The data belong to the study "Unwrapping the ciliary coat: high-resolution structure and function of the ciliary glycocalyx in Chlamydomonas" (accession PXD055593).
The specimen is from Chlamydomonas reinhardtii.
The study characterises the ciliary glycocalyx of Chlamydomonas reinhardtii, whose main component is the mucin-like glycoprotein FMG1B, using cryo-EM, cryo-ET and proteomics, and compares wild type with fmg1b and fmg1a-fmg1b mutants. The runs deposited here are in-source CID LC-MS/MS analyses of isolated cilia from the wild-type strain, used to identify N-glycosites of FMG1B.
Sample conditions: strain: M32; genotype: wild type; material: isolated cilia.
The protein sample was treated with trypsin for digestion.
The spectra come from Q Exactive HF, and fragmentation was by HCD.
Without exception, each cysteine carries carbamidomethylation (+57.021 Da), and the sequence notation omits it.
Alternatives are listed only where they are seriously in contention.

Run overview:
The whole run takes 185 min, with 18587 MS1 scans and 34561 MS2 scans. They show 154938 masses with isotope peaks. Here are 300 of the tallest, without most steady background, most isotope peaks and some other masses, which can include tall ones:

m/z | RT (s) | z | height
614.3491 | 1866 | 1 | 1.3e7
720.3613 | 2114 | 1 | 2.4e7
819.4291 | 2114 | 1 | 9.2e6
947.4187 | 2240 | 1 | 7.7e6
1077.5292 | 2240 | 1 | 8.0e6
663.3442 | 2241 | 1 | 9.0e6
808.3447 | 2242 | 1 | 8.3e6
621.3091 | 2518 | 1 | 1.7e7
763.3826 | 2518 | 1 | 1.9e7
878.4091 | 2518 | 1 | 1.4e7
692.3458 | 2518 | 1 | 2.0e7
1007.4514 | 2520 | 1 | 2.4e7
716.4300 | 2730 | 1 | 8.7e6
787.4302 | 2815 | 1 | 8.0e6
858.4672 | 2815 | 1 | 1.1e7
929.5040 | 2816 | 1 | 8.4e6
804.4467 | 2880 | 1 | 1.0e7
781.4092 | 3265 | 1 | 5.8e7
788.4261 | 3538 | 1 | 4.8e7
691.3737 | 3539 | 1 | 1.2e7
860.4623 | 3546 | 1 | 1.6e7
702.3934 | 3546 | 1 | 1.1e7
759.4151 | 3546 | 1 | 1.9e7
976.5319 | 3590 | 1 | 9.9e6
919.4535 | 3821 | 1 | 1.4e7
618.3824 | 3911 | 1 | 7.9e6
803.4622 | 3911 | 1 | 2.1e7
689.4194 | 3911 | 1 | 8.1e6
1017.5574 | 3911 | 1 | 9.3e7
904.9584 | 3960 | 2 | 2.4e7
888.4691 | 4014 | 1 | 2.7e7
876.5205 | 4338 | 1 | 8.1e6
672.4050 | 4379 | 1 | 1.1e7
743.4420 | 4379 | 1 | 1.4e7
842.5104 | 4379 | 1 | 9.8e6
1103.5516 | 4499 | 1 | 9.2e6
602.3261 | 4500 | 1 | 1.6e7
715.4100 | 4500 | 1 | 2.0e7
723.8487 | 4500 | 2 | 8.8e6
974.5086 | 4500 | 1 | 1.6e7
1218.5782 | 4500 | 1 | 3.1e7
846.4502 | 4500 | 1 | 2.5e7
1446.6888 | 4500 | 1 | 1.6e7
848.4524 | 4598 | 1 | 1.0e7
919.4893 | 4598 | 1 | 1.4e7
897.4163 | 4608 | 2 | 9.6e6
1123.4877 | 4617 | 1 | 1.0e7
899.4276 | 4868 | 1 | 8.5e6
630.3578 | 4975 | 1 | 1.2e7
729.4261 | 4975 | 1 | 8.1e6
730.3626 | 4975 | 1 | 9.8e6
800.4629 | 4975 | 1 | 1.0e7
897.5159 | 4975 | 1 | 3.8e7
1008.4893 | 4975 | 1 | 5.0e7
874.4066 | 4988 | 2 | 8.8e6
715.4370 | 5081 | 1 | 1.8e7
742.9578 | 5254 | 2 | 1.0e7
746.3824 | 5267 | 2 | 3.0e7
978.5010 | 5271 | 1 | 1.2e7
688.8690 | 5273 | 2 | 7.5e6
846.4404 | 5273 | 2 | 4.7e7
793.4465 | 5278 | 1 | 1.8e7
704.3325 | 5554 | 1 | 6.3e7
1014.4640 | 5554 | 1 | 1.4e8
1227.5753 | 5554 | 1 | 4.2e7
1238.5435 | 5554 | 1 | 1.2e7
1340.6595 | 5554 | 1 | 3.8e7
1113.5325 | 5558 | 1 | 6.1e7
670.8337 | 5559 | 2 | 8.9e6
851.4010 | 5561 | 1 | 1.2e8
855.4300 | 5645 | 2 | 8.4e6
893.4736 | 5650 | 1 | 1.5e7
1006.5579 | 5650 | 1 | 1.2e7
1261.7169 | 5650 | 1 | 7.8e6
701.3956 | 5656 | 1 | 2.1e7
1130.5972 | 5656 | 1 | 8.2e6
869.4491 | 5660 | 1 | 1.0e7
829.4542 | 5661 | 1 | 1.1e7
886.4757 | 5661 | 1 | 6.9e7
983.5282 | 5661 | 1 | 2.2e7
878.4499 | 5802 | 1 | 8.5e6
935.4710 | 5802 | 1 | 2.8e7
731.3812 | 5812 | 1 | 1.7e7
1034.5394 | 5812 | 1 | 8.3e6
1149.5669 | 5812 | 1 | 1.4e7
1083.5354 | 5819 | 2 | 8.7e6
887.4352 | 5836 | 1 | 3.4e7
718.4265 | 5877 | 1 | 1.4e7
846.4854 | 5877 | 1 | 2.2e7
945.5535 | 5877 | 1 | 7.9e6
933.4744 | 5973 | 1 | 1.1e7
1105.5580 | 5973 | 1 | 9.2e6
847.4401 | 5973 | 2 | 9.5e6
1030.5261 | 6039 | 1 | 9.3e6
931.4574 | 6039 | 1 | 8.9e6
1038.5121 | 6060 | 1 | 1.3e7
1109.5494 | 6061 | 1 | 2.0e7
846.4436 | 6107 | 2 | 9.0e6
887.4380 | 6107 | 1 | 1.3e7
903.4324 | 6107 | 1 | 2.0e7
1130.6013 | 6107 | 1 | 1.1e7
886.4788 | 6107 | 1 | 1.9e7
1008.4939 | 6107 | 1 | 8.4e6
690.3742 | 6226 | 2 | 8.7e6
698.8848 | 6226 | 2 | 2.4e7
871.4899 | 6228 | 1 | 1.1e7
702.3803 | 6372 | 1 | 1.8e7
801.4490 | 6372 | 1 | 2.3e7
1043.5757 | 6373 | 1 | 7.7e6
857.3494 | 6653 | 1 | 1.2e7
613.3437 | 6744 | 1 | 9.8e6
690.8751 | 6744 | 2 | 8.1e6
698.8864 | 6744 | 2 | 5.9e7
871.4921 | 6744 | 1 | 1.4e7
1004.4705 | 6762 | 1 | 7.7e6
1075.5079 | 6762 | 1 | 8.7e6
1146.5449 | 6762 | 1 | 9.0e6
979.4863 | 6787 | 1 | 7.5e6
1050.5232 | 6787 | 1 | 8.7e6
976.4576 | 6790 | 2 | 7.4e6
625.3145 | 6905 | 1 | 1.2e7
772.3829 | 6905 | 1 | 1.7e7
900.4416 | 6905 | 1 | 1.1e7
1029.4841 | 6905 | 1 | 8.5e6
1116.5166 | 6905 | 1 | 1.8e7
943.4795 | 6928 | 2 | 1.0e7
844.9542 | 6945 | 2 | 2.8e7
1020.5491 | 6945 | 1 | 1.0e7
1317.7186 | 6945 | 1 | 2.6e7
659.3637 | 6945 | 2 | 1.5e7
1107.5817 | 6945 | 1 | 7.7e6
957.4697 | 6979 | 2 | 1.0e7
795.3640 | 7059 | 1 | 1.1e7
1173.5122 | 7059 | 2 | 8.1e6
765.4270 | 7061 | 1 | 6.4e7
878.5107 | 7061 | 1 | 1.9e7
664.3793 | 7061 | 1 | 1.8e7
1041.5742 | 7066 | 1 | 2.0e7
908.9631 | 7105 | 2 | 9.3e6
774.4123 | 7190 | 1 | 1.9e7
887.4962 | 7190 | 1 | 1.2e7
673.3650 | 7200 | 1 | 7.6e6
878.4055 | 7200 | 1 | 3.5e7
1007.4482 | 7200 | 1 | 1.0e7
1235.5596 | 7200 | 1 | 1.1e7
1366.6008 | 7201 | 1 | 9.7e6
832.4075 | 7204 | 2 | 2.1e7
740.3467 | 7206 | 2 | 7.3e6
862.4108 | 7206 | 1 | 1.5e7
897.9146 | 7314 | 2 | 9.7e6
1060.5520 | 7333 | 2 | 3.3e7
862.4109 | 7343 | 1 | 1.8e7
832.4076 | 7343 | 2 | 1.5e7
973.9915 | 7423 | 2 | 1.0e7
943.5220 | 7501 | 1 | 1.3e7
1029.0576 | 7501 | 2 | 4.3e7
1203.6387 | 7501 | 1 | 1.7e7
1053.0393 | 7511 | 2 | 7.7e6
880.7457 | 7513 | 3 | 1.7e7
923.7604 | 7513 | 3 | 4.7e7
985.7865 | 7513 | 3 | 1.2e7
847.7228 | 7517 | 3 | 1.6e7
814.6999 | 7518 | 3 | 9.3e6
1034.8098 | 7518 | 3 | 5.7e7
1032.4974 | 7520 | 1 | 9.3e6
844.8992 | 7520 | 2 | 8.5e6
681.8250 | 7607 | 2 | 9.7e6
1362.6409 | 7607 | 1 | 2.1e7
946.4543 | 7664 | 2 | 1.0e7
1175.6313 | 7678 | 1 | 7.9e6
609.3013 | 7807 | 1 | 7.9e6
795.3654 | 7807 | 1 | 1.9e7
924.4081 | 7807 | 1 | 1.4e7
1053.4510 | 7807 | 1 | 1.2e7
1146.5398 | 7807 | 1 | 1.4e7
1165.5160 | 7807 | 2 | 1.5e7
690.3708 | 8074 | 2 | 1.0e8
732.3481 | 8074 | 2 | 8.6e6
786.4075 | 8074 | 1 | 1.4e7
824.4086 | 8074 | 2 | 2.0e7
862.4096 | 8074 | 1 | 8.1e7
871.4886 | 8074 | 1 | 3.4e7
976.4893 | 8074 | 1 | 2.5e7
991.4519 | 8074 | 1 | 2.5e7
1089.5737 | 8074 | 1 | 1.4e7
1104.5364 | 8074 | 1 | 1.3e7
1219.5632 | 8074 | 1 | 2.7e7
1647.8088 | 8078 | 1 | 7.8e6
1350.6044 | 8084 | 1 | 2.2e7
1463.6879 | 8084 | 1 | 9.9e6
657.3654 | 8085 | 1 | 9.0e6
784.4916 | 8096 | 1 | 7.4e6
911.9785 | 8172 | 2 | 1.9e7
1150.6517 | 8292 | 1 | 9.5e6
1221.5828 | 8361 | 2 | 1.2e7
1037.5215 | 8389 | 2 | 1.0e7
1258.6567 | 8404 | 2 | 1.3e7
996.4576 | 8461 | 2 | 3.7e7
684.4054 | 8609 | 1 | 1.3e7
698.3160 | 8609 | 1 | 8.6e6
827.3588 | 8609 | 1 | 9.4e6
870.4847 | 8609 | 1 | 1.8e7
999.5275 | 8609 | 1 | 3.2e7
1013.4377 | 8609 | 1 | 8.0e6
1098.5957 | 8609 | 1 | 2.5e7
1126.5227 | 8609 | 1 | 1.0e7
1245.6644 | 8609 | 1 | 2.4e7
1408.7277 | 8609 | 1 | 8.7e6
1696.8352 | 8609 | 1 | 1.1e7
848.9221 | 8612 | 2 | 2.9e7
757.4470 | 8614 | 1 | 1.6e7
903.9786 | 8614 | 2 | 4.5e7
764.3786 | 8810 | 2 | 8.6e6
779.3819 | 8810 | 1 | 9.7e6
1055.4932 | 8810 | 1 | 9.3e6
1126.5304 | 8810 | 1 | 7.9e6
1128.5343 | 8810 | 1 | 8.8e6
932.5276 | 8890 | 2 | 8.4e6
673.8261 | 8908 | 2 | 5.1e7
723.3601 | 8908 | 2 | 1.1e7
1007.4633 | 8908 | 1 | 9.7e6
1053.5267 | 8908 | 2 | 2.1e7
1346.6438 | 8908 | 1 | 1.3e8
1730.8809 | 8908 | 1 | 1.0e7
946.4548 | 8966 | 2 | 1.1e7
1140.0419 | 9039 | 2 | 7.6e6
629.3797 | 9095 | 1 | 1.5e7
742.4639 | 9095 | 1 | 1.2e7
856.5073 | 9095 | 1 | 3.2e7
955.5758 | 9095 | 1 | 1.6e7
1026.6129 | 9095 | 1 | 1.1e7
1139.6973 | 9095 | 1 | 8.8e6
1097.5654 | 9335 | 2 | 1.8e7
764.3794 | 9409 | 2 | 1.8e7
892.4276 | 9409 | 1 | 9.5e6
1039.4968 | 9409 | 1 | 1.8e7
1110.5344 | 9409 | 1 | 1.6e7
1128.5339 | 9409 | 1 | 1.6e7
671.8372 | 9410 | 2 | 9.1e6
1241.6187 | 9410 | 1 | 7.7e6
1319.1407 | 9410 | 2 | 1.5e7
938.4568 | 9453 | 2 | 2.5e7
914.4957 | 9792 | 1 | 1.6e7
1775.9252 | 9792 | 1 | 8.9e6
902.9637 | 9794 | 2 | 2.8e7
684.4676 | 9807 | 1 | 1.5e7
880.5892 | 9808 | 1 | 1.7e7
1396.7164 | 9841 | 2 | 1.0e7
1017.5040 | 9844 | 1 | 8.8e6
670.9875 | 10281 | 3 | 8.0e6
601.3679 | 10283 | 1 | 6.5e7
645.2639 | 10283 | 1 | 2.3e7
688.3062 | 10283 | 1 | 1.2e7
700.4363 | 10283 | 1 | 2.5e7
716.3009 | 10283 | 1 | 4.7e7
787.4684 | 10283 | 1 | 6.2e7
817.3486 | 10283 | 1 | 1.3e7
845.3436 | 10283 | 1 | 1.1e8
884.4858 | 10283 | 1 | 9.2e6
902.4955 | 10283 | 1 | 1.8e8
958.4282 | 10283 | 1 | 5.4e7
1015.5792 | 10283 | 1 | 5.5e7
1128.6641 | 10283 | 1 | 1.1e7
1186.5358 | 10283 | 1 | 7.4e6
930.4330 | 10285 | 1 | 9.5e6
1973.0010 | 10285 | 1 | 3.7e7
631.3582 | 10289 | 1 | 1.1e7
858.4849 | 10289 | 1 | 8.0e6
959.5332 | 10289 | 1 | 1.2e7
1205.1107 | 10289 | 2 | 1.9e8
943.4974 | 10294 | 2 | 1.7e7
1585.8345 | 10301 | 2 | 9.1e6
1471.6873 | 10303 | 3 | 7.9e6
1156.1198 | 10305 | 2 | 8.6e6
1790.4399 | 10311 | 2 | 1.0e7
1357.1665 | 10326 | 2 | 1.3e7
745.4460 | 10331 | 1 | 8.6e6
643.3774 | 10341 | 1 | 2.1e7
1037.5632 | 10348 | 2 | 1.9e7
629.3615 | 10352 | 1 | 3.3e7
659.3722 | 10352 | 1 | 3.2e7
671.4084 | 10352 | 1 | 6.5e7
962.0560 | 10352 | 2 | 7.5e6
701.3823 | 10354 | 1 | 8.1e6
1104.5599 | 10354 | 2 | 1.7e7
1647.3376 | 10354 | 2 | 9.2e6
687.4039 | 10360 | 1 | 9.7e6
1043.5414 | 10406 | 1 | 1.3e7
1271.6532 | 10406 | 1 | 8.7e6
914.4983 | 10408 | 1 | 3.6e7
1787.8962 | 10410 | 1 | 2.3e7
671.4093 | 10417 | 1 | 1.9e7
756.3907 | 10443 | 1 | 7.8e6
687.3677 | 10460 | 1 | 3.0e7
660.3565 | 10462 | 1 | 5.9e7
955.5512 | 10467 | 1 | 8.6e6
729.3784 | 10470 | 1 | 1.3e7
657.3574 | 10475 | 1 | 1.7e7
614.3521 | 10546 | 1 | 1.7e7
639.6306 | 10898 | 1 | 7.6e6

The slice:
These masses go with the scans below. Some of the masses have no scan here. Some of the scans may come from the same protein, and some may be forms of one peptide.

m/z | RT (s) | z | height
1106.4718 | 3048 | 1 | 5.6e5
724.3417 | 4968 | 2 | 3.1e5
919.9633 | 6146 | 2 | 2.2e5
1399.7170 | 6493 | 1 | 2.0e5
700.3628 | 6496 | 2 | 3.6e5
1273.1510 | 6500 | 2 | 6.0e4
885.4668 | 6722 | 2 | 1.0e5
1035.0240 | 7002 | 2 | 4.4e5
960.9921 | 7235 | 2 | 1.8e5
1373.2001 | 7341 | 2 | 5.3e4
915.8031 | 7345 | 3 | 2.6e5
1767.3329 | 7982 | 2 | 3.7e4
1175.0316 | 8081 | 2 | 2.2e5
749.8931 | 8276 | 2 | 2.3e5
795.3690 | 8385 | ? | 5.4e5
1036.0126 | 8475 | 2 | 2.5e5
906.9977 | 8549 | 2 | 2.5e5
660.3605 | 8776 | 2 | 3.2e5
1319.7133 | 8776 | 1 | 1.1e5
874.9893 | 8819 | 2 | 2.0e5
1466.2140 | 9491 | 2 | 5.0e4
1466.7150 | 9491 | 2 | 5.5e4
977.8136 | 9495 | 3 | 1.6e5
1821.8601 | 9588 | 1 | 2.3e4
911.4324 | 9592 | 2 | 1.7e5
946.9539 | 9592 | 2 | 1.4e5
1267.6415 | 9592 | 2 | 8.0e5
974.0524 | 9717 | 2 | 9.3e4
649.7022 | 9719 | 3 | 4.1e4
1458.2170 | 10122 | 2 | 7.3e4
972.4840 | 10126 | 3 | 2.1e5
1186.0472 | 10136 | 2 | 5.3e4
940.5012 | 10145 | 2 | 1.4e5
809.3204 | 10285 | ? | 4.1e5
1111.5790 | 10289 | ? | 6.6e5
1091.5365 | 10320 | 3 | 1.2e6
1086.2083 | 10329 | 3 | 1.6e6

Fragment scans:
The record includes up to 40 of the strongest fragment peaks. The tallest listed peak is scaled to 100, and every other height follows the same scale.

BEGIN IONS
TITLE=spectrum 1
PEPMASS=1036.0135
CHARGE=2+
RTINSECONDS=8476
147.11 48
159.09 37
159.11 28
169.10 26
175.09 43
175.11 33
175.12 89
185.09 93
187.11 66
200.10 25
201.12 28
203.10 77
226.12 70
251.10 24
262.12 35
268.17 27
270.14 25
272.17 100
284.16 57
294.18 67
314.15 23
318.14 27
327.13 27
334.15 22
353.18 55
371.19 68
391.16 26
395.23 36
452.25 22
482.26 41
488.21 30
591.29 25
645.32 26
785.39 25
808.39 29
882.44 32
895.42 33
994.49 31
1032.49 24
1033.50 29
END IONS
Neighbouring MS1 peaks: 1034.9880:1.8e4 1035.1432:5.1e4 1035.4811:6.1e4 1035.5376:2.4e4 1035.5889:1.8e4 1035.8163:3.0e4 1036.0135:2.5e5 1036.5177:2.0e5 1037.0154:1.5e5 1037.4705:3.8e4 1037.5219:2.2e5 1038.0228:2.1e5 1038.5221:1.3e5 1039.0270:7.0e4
Match: TTVSVAQNFEVSYYSTFK, probability 0.99
Protein: Flagellar associated protein (CHLRE_02g081050v5, A0A2K3E0J7)
Ions assigned: 147.11 (y1), 175.11 (a2), 185.09 (b2-H2O), 203.10 (b2), 284.16 (b3-H2O), 294.18 (y2), 314.15 (int AQN), 371.19 (b4-H2O), 391.16 (int NFE), 395.23 (y3), 482.26 (y4), 645.32 (y5), 808.39 (y6), 895.42 (y7), 994.49 (y8)

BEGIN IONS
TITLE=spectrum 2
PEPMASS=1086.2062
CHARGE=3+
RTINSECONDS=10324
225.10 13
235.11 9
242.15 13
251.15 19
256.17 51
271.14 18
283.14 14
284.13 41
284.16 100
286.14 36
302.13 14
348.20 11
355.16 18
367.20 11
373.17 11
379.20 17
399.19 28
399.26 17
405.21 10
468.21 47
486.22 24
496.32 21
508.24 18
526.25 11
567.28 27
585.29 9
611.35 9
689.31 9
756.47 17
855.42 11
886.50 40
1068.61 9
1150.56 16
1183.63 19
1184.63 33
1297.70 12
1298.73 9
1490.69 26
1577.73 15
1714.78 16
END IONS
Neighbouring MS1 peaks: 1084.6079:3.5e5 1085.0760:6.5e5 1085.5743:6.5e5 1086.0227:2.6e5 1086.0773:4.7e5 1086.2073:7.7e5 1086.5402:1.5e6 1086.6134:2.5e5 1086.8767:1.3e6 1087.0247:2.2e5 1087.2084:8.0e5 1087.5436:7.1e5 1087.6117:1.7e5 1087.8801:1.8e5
Match: [+42.0106]-AAVDSVAQALAYLQVHSPQDGTSMYDHLVK, probability 0.90
Protein: Flagellar radial spoke protein 4 (RSP4, Q01656)
Ions assigned: 225.10 (int HS), 235.11 (int AY), 242.15 (int LQ), 251.15 (int HL), 256.17 (a3), 271.14 (int AQA), 284.13 (int VDS-H2O), 284.16 (b3), 286.14 (int AVD), 302.13 (int VDS), 373.17 (int AVDS), 379.20 (y6-NH3^2), 399.19 (b4), 405.21 (int YLQ), 468.21 (b5-H2O), 486.22 (b5), 496.32 (y4), 567.28 (b6-H2O), 585.29 (b6), 611.35 (y5), 855.42 (b9), 1150.56 (y10), 1490.69 (y13), 1577.73 (y14), 1714.78 (y15)

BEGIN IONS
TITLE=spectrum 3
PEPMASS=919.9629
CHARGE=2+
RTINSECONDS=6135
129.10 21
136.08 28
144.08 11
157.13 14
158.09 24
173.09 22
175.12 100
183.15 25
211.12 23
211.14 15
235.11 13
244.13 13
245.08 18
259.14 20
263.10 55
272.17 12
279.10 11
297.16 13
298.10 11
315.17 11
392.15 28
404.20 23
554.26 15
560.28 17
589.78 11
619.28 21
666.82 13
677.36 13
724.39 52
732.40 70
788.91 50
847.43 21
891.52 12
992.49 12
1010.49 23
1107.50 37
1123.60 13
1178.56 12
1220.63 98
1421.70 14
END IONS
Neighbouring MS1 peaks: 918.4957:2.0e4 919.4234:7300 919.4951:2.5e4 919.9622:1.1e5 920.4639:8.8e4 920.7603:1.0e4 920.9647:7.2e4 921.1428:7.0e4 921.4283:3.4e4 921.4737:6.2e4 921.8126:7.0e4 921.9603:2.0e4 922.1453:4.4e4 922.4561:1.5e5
Match: FDEARPLYDAATAAATR, probability 0.99
Protein: AAA+ ATPase domain-containing protein (CHLRE_17g747247v5, A0A2K3CS49)
Ions assigned: 136.08 (imm(Y)), 158.09 (y1-NH3), 173.09 (int AT), 175.12 (y1), 183.15 (int PL-CO), 211.14 (int PL), 235.11 (a2), 244.13 (int AAT), 245.08 (int DE), 259.14 (y2-NH3), 263.10 (b2), 279.10 (int YD), 315.17 (int AATA), 392.15 (b3), 554.26 (b9^2), 589.78 (b10^2), 619.28 (b5), 666.82 (b12-H2O^2), 724.39 (y14^2), 732.40 (y8), 788.91 (y15^2), 847.43 (y9), 992.49 (b8), 1010.49 (y10), 1107.50 (b9), 1178.56 (b10), 1220.63 (y12)

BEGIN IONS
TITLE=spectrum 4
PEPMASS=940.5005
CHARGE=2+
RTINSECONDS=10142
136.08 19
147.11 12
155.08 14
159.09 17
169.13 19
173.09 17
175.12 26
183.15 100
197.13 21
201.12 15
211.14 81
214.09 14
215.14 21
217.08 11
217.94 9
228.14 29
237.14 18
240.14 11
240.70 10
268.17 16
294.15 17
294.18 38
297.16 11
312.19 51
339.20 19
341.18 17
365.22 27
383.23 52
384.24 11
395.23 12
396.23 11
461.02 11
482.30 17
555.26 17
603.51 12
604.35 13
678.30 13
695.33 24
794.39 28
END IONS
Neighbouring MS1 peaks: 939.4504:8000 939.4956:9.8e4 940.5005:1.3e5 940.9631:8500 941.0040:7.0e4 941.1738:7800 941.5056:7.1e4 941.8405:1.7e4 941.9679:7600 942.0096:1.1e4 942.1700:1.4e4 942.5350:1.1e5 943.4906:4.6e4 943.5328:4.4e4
Match: PLTAVSVQDTTVLNFM[+15.9949]K, probability 0.90
Protein: Flagellar associated protein (CHLRE_02g081050v5, A0A2K3E0J7)
Ions assigned: 147.11 (y1), 155.08 (int TA-H2O), 173.09 (int TA), 183.15 (a2), 197.13 (int LT-H2O), 201.12 (int TV), 211.14 (b2), 215.14 (int LT), 217.08 (int DT), 228.14 (int VQ), 294.15 (y2), 294.18 (b3-H2O), 312.19 (b3), 365.22 (b4-H2O), 383.23 (b4), 482.30 (b5), 555.26 (y4), 604.35 (y5-CH4SO)

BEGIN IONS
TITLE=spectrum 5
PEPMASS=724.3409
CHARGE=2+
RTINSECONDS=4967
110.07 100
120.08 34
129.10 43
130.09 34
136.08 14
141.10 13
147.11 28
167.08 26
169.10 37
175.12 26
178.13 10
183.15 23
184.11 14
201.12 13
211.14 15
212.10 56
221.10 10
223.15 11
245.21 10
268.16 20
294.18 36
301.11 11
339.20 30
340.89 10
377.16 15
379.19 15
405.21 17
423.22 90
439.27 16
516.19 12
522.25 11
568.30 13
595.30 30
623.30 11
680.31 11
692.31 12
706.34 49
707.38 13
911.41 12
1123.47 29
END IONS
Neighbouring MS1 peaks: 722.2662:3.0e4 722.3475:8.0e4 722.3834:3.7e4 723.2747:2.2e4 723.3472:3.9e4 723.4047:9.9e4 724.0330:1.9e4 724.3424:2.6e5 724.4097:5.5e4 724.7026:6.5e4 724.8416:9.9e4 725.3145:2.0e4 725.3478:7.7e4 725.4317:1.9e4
Match: LPNPDSTDNAEFK, probability 0.99
Protein: Adenosylhomocysteinase (CHLRE_03g204250v5, A8IXE0)
Ions assigned: 120.08 (imm(F)), 129.10 (y1-H2O), 130.09 (y1-NH3), 147.11 (y1), 183.15 (a2), 211.14 (b2), 294.18 (y2), 301.11 (int DNA), 405.21 (b4-NH3), 423.22 (y3), 516.19 (int PDSTD), 911.41 (y8)

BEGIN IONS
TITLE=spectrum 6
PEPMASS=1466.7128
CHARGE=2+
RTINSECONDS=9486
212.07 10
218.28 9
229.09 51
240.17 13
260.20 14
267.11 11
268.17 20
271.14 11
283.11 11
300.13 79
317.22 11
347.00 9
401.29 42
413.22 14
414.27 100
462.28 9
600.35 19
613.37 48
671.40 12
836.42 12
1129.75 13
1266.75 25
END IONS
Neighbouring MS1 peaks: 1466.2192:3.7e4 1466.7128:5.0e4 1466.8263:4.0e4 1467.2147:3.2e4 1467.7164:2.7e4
Match: NNAIVGNIGHFDNEVDM[+15.9949]AGLYAWPGIK isolated at M+1, probability 0.60; or NNAIVGNIGHFDN[+0.9840]EVDM[+15.9949]AGLYAWPGIK, probability 0.20; or NNAIVGN[+0.9840]IGHFDNEVDM[+15.9949]AGLYAWPGIK, probability 0.10
Either deamidation, or the instrument picked a heavier isotope.
Protein: Adenosylhomocysteinase (CHLRE_03g204250v5, A8IXE0)
Ions assigned, taking the likeliest candidate: 212.07 (b2-NH3), 229.09 (b2), 260.20 (y2), 268.17 (int PGI), 271.14 (int VGN), 283.11 (b3-NH3), 300.13 (b3), 317.22 (y3), 413.22 (b4), 414.27 (y4), 600.35 (y5)

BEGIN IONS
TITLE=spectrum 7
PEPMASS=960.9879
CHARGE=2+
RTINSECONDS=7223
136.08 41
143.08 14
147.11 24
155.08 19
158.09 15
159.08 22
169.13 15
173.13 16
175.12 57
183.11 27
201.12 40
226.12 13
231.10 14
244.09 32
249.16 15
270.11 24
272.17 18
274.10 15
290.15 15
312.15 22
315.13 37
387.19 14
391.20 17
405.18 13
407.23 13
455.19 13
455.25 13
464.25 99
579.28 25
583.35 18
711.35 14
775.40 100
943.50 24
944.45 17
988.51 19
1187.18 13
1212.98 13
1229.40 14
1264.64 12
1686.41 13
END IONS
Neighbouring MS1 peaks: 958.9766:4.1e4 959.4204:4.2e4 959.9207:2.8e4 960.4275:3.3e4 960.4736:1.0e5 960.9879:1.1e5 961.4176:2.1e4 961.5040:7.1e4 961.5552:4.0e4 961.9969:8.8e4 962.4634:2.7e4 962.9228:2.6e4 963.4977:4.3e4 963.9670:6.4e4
Match: LSADQAAYINVPVDGPYK, probability 0.99
Protein: Adenosylhomocysteinase (CHLRE_03g204250v5, A8IXE0)
Ions assigned: 136.08 (imm(Y)), 143.08 (int AA), 147.11 (y1), 155.08 (int GP), 159.08 (int SA), 173.13 (a2), 183.11 (b2-H2O), 201.12 (b2), 244.09 (int DQ), 270.11 (int DGP), 274.10 (int SAD), 312.15 (int PVD), 315.13 (int ADQ), 387.19 (b4), 391.20 (int YIN), 407.23 (y3), 464.25 (y4), 579.28 (y5), 775.40 (y7), 988.51 (y9), 1264.64 (y11)

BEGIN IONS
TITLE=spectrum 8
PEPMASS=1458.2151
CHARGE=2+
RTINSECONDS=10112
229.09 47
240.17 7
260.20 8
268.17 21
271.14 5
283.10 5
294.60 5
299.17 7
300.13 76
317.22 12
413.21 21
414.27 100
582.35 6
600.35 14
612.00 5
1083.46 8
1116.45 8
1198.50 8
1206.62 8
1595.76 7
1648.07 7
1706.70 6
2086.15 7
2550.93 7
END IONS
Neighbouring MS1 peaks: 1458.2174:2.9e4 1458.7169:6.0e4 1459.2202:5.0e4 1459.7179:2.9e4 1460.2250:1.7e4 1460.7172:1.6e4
Match: NNAIVGNIGHFDNEVDMAGLYAWPGIK, probability 0.90
Protein: Adenosylhomocysteinase (CHLRE_03g204250v5, A8IXE0)
Ions assigned: 229.09 (b2), 260.20 (y2), 268.17 (int PGI), 271.14 (int VGN), 283.10 (b3-NH3), 299.17 (int NAI), 300.13 (b3), 317.22 (y3), 413.21 (b4), 414.27 (y4), 600.35 (y5)

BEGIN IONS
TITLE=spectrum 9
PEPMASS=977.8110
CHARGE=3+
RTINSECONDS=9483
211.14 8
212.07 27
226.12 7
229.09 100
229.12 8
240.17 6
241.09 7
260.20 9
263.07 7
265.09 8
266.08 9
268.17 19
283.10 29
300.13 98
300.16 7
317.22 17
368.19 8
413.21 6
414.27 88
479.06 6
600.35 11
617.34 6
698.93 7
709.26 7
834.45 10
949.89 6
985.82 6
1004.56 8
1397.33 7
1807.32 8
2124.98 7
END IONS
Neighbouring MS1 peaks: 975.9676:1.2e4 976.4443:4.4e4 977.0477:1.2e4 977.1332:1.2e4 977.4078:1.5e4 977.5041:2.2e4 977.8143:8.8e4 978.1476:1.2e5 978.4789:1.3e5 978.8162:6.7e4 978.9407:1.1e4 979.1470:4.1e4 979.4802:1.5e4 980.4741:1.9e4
Relative to scan 8, the neutral mass is about 16.00 Da heavier. Shared peaks include that scan's b2, b3, b4, y2, y3, y4 and y5.
Match: NNAIVGNIGHFDNEVDM[+15.9949]AGLYAWPGIK, probability 0.90
Protein: Adenosylhomocysteinase (CHLRE_03g204250v5, A8IXE0)
Ions assigned: 212.07 (b2-NH3), 229.09 (b2), 260.20 (y2), 263.07 (int DM[+15.9949]), 268.17 (int PGI), 283.10 (b3-NH3), 300.13 (b3), 317.22 (y3), 413.21 (b4), 414.27 (y4), 600.35 (y5), 834.45 (y7), 1004.56 (y9)

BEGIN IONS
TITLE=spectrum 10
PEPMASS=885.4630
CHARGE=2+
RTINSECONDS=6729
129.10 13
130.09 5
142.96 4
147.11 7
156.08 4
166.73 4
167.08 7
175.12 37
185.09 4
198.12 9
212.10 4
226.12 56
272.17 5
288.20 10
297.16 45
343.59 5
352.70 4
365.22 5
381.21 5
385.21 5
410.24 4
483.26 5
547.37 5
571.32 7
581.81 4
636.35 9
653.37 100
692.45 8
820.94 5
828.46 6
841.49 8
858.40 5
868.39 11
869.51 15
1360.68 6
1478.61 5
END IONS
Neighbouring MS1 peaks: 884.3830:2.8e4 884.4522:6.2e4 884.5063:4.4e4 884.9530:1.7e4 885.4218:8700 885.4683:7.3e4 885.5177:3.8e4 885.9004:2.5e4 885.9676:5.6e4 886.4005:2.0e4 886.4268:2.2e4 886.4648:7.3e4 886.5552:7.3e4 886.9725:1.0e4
Match: PQAITFTATADPGPLNR, probability 0.75; or something unlisted, probability 0.25
Protein: Flagellar associated protein (CHLRE_02g081050v5, A0A2K3E0J7), if the peptide is right
Ions assigned: 175.12 (y1), 198.12 (a2), 226.12 (b2), 297.16 (b3), 365.22 (int PGPL), 410.24 (b4), 636.35 (y6-NH3), 653.37 (y6), 1360.68 (y13)

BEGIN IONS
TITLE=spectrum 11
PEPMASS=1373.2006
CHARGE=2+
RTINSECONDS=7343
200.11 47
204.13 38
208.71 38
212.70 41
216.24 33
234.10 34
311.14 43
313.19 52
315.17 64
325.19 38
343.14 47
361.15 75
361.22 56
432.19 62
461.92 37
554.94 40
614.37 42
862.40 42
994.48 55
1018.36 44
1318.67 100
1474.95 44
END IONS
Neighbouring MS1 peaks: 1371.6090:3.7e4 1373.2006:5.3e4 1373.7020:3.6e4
Match: MTQAQLAQAINEKPQVIQEYEQGK, probability 0.60; or something unlisted, probability 0.40
Protein: Uncharacterized protein (CHLRE_02g108450v5, A8I3Q0), if the peptide is right
Ions assigned: 204.13 (y2), 313.19 (int AQL), 315.17 (y3-NH3), 325.19 (int PQV), 343.14 (b3-H2O), 361.15 (b3), 432.19 (b4), 994.48 (y8), 1318.67 (y11)

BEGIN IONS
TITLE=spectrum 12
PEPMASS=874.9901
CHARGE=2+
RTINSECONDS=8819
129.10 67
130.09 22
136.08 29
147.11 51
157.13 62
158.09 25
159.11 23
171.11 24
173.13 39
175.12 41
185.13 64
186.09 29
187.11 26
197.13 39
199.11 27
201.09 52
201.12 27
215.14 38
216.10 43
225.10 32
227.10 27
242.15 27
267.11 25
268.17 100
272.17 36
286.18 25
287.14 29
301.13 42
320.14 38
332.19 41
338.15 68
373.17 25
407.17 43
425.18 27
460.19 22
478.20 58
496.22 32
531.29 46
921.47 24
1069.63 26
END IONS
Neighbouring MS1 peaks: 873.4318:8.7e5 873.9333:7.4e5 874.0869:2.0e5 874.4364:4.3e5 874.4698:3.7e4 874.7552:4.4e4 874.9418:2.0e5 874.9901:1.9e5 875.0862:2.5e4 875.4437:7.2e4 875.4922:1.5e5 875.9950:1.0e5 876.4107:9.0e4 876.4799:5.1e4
Match: EAHSALAGLALAIAQGGAK, probability 0.99
Protein: AAA+ ATPase domain-containing protein (CHLRE_17g747247v5, A0A2K3CS49)
Ions assigned: 129.10 (y1-H2O), 130.09 (y1-NH3), 147.11 (y1), 186.09 (int GGA), 201.09 (b2), 201.12 (y2-NH3), 242.15 (int LAG), 320.14 (b3-H2O), 332.19 (y4), 338.15 (b3), 407.17 (b4-H2O), 425.18 (b4), 478.20 (b5-H2O), 496.22 (b5), 531.29 (y6), 1069.63 (y12)

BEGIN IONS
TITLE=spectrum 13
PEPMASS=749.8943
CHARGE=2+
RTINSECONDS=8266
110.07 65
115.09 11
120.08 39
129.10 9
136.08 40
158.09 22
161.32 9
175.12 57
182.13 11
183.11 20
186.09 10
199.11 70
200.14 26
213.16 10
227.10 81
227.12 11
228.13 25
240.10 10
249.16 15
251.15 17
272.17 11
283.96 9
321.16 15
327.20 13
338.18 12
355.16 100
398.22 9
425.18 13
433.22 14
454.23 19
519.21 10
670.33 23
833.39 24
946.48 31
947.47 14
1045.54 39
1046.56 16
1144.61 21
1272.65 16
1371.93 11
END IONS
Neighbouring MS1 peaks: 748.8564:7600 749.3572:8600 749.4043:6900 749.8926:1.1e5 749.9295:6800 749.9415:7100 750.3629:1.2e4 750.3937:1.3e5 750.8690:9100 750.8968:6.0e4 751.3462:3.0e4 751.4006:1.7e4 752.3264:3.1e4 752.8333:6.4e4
Match: PEQVVLYFNAYR, probability 0.99
Protein: Flagellar associated protein (CHLRE_02g081050v5, A0A2K3E0J7)
Ions assigned: 120.08 (imm(F)), 136.08 (imm(Y)), 158.09 (y1-NH3), 175.12 (y1), 199.11 (a2), 200.14 (int QV-CO), 213.16 (int VL), 227.10 (b2), 228.13 (int QV), 321.16 (y2-NH3), 327.20 (int QVV), 338.18 (y2), 355.16 (b3), 425.18 (int YFN), 454.23 (b4), 670.33 (y5), 833.39 (y6), 946.48 (y7), 1045.54 (y8), 1144.61 (y9)

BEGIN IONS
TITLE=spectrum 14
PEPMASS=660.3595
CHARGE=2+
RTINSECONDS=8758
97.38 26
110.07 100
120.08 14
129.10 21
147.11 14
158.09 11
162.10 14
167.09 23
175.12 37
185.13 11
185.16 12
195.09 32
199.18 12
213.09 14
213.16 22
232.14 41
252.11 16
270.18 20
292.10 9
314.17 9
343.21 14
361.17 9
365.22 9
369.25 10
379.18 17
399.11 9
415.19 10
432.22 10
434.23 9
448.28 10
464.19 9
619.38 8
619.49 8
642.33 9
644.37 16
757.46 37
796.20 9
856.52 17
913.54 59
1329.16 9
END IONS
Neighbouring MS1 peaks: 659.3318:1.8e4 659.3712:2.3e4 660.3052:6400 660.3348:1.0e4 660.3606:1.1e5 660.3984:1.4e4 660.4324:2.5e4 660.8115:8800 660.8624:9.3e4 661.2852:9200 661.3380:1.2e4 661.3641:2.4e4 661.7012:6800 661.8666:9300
Match: PDGHGVIVLAEGR, probability 0.99
Protein: Adenosylhomocysteinase (CHLRE_03g204250v5, A8IXE0)
Ions assigned: 110.07 (imm(H)), 158.09 (y1-NH3), 167.09 (int GH-CO), 175.12 (y1), 185.13 (int LA), 185.16 (int VI-CO), 195.09 (int GH), 213.09 (b2), 213.16 (int VI), 232.14 (y2), 252.11 (int GHG), 270.18 (int GVI), 369.25 (int GVIV), 415.19 (y4-NH3), 432.22 (y4), 448.28 (y9-H2O^2), 464.19 (b5), 644.37 (y6), 757.46 (y7), 856.52 (y8), 913.54 (y9)

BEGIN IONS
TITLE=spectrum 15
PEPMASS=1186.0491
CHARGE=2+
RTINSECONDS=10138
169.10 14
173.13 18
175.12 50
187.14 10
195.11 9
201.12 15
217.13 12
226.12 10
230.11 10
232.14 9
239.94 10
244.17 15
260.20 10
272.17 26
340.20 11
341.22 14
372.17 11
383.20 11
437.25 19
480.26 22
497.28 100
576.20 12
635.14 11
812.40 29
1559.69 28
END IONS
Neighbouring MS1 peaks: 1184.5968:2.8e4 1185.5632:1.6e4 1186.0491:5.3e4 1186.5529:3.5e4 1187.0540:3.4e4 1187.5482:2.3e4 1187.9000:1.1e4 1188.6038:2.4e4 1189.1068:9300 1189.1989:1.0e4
Match: SLNDETGELERAEDWEPPAGR, probability 0.90
Protein: Flagellar radial spoke protein 4 (RSP4, Q01656)
Ions assigned: 169.10 (int PA), 173.13 (a2), 175.12 (y1), 195.11 (int PP), 201.12 (b2), 226.12 (int PAG), 232.14 (y2), 383.20 (y4-NH3), 480.26 (y5-NH3), 497.28 (y5), 812.40 (y7), 1559.69 (b14)

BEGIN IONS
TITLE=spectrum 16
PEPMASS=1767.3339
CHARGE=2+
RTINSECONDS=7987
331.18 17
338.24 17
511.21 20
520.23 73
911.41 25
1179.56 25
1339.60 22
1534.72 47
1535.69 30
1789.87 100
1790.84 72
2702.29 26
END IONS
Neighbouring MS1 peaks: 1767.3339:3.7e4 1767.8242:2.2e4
Match: VVLSSAAQCPAAQATCGAPASPVCPAVYLDCQGR isolated at M+1, probability 0.55; or something unlisted, probability 0.45
Protein: Flagellar associated protein (CHLRE_02g081050v5, A0A2K3E0J7), if the peptide is right
Ions assigned: 520.23 (y4), 911.41 (y7), 1534.72 (y13), 1789.87 (y16)

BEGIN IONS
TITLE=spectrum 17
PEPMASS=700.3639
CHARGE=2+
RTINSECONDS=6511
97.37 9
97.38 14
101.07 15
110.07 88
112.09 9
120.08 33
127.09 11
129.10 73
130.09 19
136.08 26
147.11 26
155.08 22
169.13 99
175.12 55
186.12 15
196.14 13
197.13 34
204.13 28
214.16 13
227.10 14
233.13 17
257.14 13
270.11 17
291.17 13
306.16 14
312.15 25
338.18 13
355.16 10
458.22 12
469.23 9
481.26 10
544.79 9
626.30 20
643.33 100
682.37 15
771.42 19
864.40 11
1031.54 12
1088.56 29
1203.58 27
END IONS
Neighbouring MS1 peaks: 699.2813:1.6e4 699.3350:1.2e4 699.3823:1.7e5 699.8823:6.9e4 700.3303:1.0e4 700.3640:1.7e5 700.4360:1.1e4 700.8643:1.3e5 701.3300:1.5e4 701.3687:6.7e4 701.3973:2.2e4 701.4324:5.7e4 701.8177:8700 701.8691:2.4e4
Match: PVDGPYKPAHYR, probability 0.99
Protein: Adenosylhomocysteinase (CHLRE_03g204250v5, A8IXE0)
Ions assigned: 110.07 (imm(H)), 112.09 (imm(R-NH3)), 127.09 (int GP-CO), 136.08 (imm(Y)), 155.08 (int GP), 169.13 (a2), 175.12 (y1), 197.13 (b2), 270.11 (int DGP), 306.16 (int PAH), 312.15 (b3), 338.18 (y2), 458.22 (y3-NH3), 544.79 (y9^2), 626.30 (y5-NH3), 643.33 (y5), 771.42 (y6), 1031.54 (y8), 1088.56 (y9), 1203.58 (y10)

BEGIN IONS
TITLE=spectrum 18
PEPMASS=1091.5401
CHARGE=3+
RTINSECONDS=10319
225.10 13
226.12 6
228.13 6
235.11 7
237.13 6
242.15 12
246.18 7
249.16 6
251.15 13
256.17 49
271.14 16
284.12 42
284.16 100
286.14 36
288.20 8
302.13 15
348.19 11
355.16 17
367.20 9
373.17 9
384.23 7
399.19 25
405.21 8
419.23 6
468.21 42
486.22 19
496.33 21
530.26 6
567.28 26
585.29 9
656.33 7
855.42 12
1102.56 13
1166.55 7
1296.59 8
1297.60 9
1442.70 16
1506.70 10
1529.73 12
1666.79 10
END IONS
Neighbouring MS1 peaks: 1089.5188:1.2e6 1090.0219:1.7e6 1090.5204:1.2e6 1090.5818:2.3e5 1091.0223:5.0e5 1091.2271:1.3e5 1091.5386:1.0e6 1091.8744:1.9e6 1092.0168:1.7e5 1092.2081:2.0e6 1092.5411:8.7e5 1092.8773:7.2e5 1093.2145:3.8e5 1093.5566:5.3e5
Relative to scan 2, this peptide measures about 16.00 Da heavier. The peaks in common include scan 2's b3, b4, b5, b6, b9 and y4. Shifted by that mass: that scan's y10 to 1166.55, y13 to 1506.70.
Match: [+42.0106]-AAVDSVAQALAYLQVHSPQDGTSM[+15.9949]YDHLVK, probability 0.90
Protein: Flagellar radial spoke protein 4 (RSP4, Q01656)
Ions assigned: 225.10 (int HS), 226.12 (int PQ), 228.13 (int QV), 235.11 (int AY), 237.13 (int VH), 242.15 (int LQ), 246.18 (y2), 251.15 (int HL), 256.17 (a3), 271.14 (int AQA), 284.12 (int VDS-H2O), 284.16 (b3), 286.14 (int AVD), 302.13 (int VDS), 348.19 (int LAY), 373.17 (int AVDS), 384.23 (int AQAL), 399.19 (b4), 405.21 (int YLQ), 419.23 (int ALAY), 468.21 (b5-H2O), 486.22 (b5), 496.33 (y4), 567.28 (b6-H2O), 585.29 (b6), 656.33 (b7), 855.42 (b9), 1102.56 (y10-CH4SO), 1166.55 (y10), 1442.70 (y13-CH4SO), 1506.70 (y13), 1529.73 (y14-CH4SO), 1666.79 (y15-CH4SO)

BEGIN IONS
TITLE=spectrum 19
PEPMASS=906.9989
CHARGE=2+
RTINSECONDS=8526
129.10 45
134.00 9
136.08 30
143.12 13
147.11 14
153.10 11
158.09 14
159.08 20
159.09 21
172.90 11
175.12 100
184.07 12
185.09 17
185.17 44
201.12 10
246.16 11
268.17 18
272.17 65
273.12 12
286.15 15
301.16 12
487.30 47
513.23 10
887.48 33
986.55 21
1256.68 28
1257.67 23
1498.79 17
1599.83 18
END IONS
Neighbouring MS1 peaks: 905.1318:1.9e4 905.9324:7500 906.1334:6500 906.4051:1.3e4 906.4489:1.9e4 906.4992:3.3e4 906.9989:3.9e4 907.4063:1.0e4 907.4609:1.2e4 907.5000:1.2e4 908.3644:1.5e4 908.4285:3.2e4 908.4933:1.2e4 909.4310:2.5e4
Match: LVTGGGAGGGVVWVDLAGAR isolated at M+1, probability 0.90
Protein: AAA+ ATPase domain-containing protein (CHLRE_17g747247v5, A0A2K3CS49)
Ions assigned: 158.09 (y1-NH3), 159.08 (int TG), 159.09 (imm(W)), 175.12 (y1), 185.17 (a2), 201.12 (int VT), 246.16 (y2), 273.12 (int TGGG), 286.15 (y3-NH3), 487.30 (y5), 887.48 (y8), 986.55 (y9), 1256.68 (y13), 1498.79 (y17), 1599.83 (y18)

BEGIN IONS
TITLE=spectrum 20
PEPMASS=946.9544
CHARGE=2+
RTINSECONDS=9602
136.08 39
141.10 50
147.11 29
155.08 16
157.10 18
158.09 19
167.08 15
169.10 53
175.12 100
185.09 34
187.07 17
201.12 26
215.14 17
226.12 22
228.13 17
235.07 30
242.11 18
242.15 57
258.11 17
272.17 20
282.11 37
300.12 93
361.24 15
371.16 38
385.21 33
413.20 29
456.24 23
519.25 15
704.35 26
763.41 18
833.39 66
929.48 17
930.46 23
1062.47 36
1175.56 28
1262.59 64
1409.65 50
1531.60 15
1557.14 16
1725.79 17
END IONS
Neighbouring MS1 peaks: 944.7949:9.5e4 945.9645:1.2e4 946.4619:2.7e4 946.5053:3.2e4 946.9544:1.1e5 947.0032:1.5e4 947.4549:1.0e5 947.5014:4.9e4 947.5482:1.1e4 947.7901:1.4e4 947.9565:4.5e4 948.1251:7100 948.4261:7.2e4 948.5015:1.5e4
Match: APSDLFSLNDETGELER, probability 0.99
Protein: Flagellar radial spoke protein 4 (RSP4, Q01656)
Ions assigned: 141.10 (a2), 157.10 (int PS-CO), 158.09 (y1-NH3), 167.08 (int PS-H2O), 169.10 (b2), 175.12 (y1), 185.09 (int PS), 187.07 (int GE), 201.12 (int SL), 228.13 (a3), 282.11 (int PSD-H2O), 300.12 (int PSD), 371.16 (b4), 413.20 (int PSDL), 704.35 (y6), 833.39 (y7), 1062.47 (y9), 1175.56 (y10), 1262.59 (y11), 1409.65 (y12)

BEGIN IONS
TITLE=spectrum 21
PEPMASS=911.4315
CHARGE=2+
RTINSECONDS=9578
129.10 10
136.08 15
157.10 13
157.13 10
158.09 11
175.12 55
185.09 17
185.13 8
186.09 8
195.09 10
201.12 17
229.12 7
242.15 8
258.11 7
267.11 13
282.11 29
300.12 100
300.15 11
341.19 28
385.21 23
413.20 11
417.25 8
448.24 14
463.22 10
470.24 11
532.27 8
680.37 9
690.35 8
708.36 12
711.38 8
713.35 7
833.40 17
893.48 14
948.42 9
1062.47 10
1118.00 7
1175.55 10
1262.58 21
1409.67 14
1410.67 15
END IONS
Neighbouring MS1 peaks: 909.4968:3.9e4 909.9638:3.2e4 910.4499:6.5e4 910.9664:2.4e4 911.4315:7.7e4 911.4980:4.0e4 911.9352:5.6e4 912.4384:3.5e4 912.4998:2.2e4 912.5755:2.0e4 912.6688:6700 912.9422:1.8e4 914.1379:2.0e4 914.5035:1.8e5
Compared with scan 20, this peptide measures about 71.05 Da lighter. The two peak together, so the shorter may have broken off the longer in the ion source. Shared peaks include scan 20's y1, y7, y9, y10 and y11. Moved by the same mass: scan 20's b4 to 300.12 (b3 here).
Match: PSDLFSLNDETGELER, probability 0.99
Protein: Flagellar radial spoke protein 4 (RSP4, Q01656)
Ions assigned: 157.10 (a2), 158.09 (y1-NH3), 175.12 (y1), 185.09 (b2), 201.12 (int SL), 229.12 (int DL), 282.11 (b3-H2O), 300.12 (b3), 300.15 (int GEL), 385.21 (a4), 413.20 (b4), 417.25 (y3), 463.22 (int SDLF), 833.40 (y7), 948.42 (y8), 1062.47 (y9), 1175.55 (y10), 1262.58 (y11)

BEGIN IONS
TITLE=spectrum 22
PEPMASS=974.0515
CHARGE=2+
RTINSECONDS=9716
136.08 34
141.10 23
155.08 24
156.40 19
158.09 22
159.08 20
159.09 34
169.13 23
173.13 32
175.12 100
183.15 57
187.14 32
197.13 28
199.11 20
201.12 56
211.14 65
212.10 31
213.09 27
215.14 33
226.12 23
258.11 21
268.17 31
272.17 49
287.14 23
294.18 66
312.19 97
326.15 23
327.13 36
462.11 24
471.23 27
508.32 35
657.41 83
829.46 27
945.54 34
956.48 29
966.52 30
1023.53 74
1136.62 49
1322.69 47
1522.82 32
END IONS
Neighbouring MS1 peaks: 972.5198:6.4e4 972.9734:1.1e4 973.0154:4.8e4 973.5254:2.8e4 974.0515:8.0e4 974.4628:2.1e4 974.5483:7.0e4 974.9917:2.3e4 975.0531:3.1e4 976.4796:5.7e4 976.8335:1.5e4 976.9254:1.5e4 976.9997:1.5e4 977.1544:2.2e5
Match: PLTLTVWLGHGDALVAAGR, probability 0.99
Protein: AAA+ ATPase domain-containing protein (CHLRE_17g747247v5, A0A2K3CS49)
Ions assigned: 158.09 (y1-NH3), 159.09 (imm(W)), 173.13 (int TV-CO), 175.12 (y1), 183.15 (a2), 187.14 (int LT-CO), 197.13 (int LT-H2O), 201.12 (int TV), 211.14 (b2), 215.14 (int LT), 294.18 (b3-H2O), 312.19 (b3), 508.32 (b5-H2O), 657.41 (y7), 829.46 (y9), 966.52 (y10), 1023.53 (y11), 1136.62 (y12), 1322.69 (y13), 1522.82 (y15)

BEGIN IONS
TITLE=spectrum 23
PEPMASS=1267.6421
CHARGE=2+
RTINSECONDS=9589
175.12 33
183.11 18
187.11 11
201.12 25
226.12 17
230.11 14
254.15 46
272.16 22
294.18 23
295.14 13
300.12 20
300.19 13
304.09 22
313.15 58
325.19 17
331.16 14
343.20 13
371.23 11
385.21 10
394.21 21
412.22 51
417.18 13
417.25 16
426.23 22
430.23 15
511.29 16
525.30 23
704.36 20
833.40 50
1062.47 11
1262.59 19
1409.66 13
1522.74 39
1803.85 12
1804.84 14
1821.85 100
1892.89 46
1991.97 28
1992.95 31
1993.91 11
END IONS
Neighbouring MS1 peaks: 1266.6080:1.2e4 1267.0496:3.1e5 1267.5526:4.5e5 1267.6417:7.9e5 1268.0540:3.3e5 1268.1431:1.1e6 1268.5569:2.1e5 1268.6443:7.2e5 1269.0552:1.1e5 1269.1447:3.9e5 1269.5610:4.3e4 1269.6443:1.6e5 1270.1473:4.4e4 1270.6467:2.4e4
Relative to scan 20, the neutral mass is about 641.38 Da heavier. The two peak together, so the shorter may have broken off the longer in the ion source. Recurring here: that scan's y1, y6, y7, y9, y11 and y12.
Match: ISAATVVAPSDLFSLNDETGELER, probability 0.99
Protein: Flagellar radial spoke protein 4 (RSP4, Q01656)
Ions assigned: 175.12 (y1), 183.11 (b2-H2O), 201.12 (b2), 230.11 (int SAA), 254.15 (b3-H2O), 272.16 (b3), 300.12 (int PSD), 300.19 (int TVV), 325.19 (b4-H2O), 331.16 (int SAAT), 343.20 (b4), 371.23 (int ATVV), 417.25 (y3), 426.23 (b5-H2O), 525.30 (b6-H2O), 704.36 (y6), 833.40 (y7), 1062.47 (y9), 1262.59 (y11), 1409.66 (y12), 1522.74 (y13), 1803.85 (y16-H2O), 1804.84 (y16-NH3), 1821.85 (y16), 1892.89 (y17), 1991.97 (y18)

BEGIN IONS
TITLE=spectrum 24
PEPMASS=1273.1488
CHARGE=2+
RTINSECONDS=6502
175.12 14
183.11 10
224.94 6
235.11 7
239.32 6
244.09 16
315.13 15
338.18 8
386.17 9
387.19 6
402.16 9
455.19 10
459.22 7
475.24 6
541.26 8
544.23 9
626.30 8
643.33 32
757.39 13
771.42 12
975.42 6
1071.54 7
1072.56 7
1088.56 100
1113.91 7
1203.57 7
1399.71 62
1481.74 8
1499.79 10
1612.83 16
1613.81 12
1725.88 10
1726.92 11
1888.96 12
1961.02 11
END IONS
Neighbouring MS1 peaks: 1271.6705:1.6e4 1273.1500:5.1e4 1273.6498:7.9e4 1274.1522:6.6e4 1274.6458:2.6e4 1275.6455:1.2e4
Compared with scan 7, the neutral mass is about 624.32 Da heavier. Shared peaks include scan 7's b4. Shifted by that mass: that scan's y1 to 771.42 (y6 here), y4 to 1088.56 (y9 here), y7 to 1399.71 (y12 here), y9 to 1612.83 (y14 here), y11 to 1888.96 (y16 here).
Match: LSADQAAYINVPVDGPYKPAHYR, probability 0.99
Protein: Adenosylhomocysteinase (CHLRE_03g204250v5, A8IXE0)
Ions assigned: 175.12 (y1), 183.11 (b2-H2O), 235.11 (int AY), 244.09 (int DQ), 315.13 (int ADQ), 338.18 (y2), 386.17 (int ADQA), 387.19 (b4), 402.16 (int SADQ), 475.24 (y3), 626.30 (y5-NH3), 643.33 (y5), 771.42 (y6), 1071.54 (y9-NH3), 1088.56 (y9), 1203.57 (y10), 1399.71 (y12), 1481.74 (y13-NH3), 1612.83 (y14), 1725.88 (y15), 1888.96 (y16)

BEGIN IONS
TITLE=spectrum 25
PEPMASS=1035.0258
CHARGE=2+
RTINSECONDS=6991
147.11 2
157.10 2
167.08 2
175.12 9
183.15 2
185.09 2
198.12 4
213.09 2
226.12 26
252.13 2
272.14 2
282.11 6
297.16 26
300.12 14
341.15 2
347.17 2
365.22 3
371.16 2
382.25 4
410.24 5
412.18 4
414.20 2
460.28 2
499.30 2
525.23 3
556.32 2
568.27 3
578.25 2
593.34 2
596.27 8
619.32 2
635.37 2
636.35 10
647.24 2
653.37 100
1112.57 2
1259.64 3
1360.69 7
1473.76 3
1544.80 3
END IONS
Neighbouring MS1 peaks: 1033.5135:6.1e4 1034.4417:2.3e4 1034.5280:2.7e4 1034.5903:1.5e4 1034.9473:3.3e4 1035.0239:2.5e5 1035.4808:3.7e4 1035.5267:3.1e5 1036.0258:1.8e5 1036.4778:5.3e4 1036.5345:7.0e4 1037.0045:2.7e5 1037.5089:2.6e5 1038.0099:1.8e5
Match: PSDPQAITFTATADPGPLNR, probability 0.99
Protein: Flagellar associated protein (CHLRE_02g081050v5, A0A2K3E0J7)
Ions assigned: 157.10 (a2), 167.08 (b2-H2O), 175.12 (y1), 185.09 (b2), 198.12 (int PQ-CO), 213.09 (int DP), 226.12 (int PQ), 252.13 (int PGP), 272.14 (y2-NH3), 282.11 (b3-H2O), 297.16 (int PQA), 300.12 (b3), 341.15 (int DPQ), 365.22 (int PGPL), 410.24 (int PQAI), 412.18 (int DPQA), 499.30 (y4), 525.23 (b5), 556.32 (y5), 568.27 (a6), 578.25 (b6-H2O), 596.27 (b6), 636.35 (y6-NH3), 653.37 (y6), 1112.57 (y11), 1259.64 (y12), 1360.69 (y13), 1473.76 (y14), 1544.80 (y15)

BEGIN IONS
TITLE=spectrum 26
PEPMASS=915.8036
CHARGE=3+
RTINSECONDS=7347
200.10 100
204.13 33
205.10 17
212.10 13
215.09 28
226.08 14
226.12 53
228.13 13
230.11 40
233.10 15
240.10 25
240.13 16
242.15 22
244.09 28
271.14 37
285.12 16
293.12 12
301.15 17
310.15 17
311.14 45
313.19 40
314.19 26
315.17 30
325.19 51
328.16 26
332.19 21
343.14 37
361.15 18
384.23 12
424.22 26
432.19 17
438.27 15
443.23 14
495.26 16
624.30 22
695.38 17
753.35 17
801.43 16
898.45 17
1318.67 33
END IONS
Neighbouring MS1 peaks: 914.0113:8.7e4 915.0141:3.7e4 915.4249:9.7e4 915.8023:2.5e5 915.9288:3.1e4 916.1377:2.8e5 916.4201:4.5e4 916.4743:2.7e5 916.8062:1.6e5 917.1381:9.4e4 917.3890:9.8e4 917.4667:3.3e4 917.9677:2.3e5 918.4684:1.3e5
Match: MTQAQLAQAINEKPQVIQEYEQGK, probability 0.90
Protein: Uncharacterized protein (CHLRE_02g108450v5, A8I3Q0)
Ions assigned: 204.13 (y2), 205.10 (a2), 215.09 (b2-H2O), 233.10 (b2), 271.14 (int AQA), 301.15 (int TQA), 313.19 (int AQL), 314.19 (y3-H2O), 315.17 (y3-NH3), 325.19 (int PQV), 328.16 (int QAQ), 332.19 (y3), 343.14 (b3-H2O), 361.15 (b3), 384.23 (int AQLA), 432.19 (b4), 438.27 (int PQVI), 443.23 (y4-H2O), 624.30 (y5), 695.38 (int PQVIQE), 753.35 (y6), 1318.67 (y11)

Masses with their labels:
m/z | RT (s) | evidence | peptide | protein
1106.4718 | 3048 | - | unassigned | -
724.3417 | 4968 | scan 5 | LPNPDSTDNAEFK | Adenosylhomocysteinase (A8IXE0)
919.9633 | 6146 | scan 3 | FDEARPLYDAATAAATR | AAA+ ATPase domain-containing protein (A0A2K3CS49)
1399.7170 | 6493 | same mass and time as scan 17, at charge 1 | PVDGPYKPAHYR | Adenosylhomocysteinase (A8IXE0)
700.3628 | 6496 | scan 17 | PVDGPYKPAHYR | Adenosylhomocysteinase (A8IXE0)
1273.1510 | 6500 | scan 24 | LSADQAAYINVPVDGPYKPAHYR | Adenosylhomocysteinase (A8IXE0)
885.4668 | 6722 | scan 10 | PQAITFTATADPGPLNR (uncertain) | Flagellar associated protein (A0A2K3E0J7), if the peptide is right
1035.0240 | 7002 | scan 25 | PSDPQAITFTATADPGPLNR | Flagellar associated protein (A0A2K3E0J7)
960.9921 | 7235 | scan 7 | LSADQAAYINVPVDGPYK | Adenosylhomocysteinase (A8IXE0)
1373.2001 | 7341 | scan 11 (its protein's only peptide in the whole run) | MTQAQLAQAINEKPQVIQEYEQGK (uncertain) | Uncharacterized protein (A8I3Q0), if the peptide is right (rests on one peptide)
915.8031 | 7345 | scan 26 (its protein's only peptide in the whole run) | MTQAQLAQAINEKPQVIQEYEQGK | Uncharacterized protein (A8I3Q0) (rests on one peptide)
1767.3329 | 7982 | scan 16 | VVLSSAAQCPAAQATCGAPASPVCPAVYLDCQGR isolated at M+1 (uncertain) | Flagellar associated protein (A0A2K3E0J7), if the peptide is right
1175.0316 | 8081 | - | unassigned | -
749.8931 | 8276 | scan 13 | PEQVVLYFNAYR | Flagellar associated protein (A0A2K3E0J7)
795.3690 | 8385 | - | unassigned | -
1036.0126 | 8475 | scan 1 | TTVSVAQNFEVSYYSTFK | Flagellar associated protein (A0A2K3E0J7)
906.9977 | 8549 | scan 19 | LVTGGGAGGGVVWVDLAGAR isolated at M+1 | AAA+ ATPase domain-containing protein (A0A2K3CS49)
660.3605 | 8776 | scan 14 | PDGHGVIVLAEGR | Adenosylhomocysteinase (A8IXE0)
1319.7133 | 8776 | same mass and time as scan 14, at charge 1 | PDGHGVIVLAEGR | Adenosylhomocysteinase (A8IXE0)
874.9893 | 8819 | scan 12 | EAHSALAGLALAIAQGGAK | AAA+ ATPase domain-containing protein (A0A2K3CS49)
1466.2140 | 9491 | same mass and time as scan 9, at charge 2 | NNAIVGNIGHFDNEVDM[+15.9949]AGLYAWPGIK | Adenosylhomocysteinase (A8IXE0)
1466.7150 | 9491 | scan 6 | NNAIVGNIGHFDNEVDM[+15.9949]AGLYAWPGIK isolated at M+1 (uncertain) | Adenosylhomocysteinase (A8IXE0)
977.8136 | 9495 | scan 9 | NNAIVGNIGHFDNEVDM[+15.9949]AGLYAWPGIK | Adenosylhomocysteinase (A8IXE0)
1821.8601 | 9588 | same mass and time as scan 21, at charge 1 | PSDLFSLNDETGELER | RSP4
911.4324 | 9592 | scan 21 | PSDLFSLNDETGELER | RSP4
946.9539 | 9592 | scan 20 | APSDLFSLNDETGELER | RSP4
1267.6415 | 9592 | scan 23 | ISAATVVAPSDLFSLNDETGELER | RSP4
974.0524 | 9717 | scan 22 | PLTLTVWLGHGDALVAAGR | AAA+ ATPase domain-containing protein (A0A2K3CS49)
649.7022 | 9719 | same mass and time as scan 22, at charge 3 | PLTLTVWLGHGDALVAAGR | AAA+ ATPase domain-containing protein (A0A2K3CS49)
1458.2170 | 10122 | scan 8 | NNAIVGNIGHFDNEVDMAGLYAWPGIK | Adenosylhomocysteinase (A8IXE0)
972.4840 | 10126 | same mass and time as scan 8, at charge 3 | NNAIVGNIGHFDNEVDMAGLYAWPGIK | Adenosylhomocysteinase (A8IXE0)
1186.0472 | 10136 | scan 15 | SLNDETGELERAEDWEPPAGR | RSP4
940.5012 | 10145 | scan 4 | PLTAVSVQDTTVLNFM[+15.9949]K | Flagellar associated protein (A0A2K3E0J7)
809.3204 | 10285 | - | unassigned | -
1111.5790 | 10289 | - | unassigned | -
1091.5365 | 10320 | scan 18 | [+42.0106]-AAVDSVAQALAYLQVHSPQDGTSM[+15.9949]YDHLVK | RSP4
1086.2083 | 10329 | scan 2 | [+42.0106]-AAVDSVAQALAYLQVHSPQDGTSMYDHLVK | RSP4

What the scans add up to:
- Scans 1, 4, 13 and 25: 4 peptides of Flagellar associated protein (CHLRE_02g081050v5, A0A2K3E0J7). These scans cover residues 61-78, 118-134, 185-204 and 270-281 of its 529 residues. Scans 10 and 16 may belong here too.
- Scans 2, 15, 18, 20, 21 and 23: 5 peptides of Flagellar radial spoke protein 4 (RSP4, Q01656). These scans cover residues 2-31 and 278-311 of its 465 residues.
- Scans 3, 12, 19 and 22: 4 peptides of AAA+ ATPase domain-containing protein (CHLRE_17g747247v5, A0A2K3CS49). These scans cover residues 628-647, 1221-1237, 1352-1370 and 1507-1525 of its 1846 residues.
- Scans 5, 6, 7, 8, 9, 14, 17 and 24: 6 peptides of Adenosylhomocysteinase (CHLRE_03g204250v5, A8IXE0). These scans cover residues 162-174, 340-366, 380-392 and 460-482 of its 483 residues.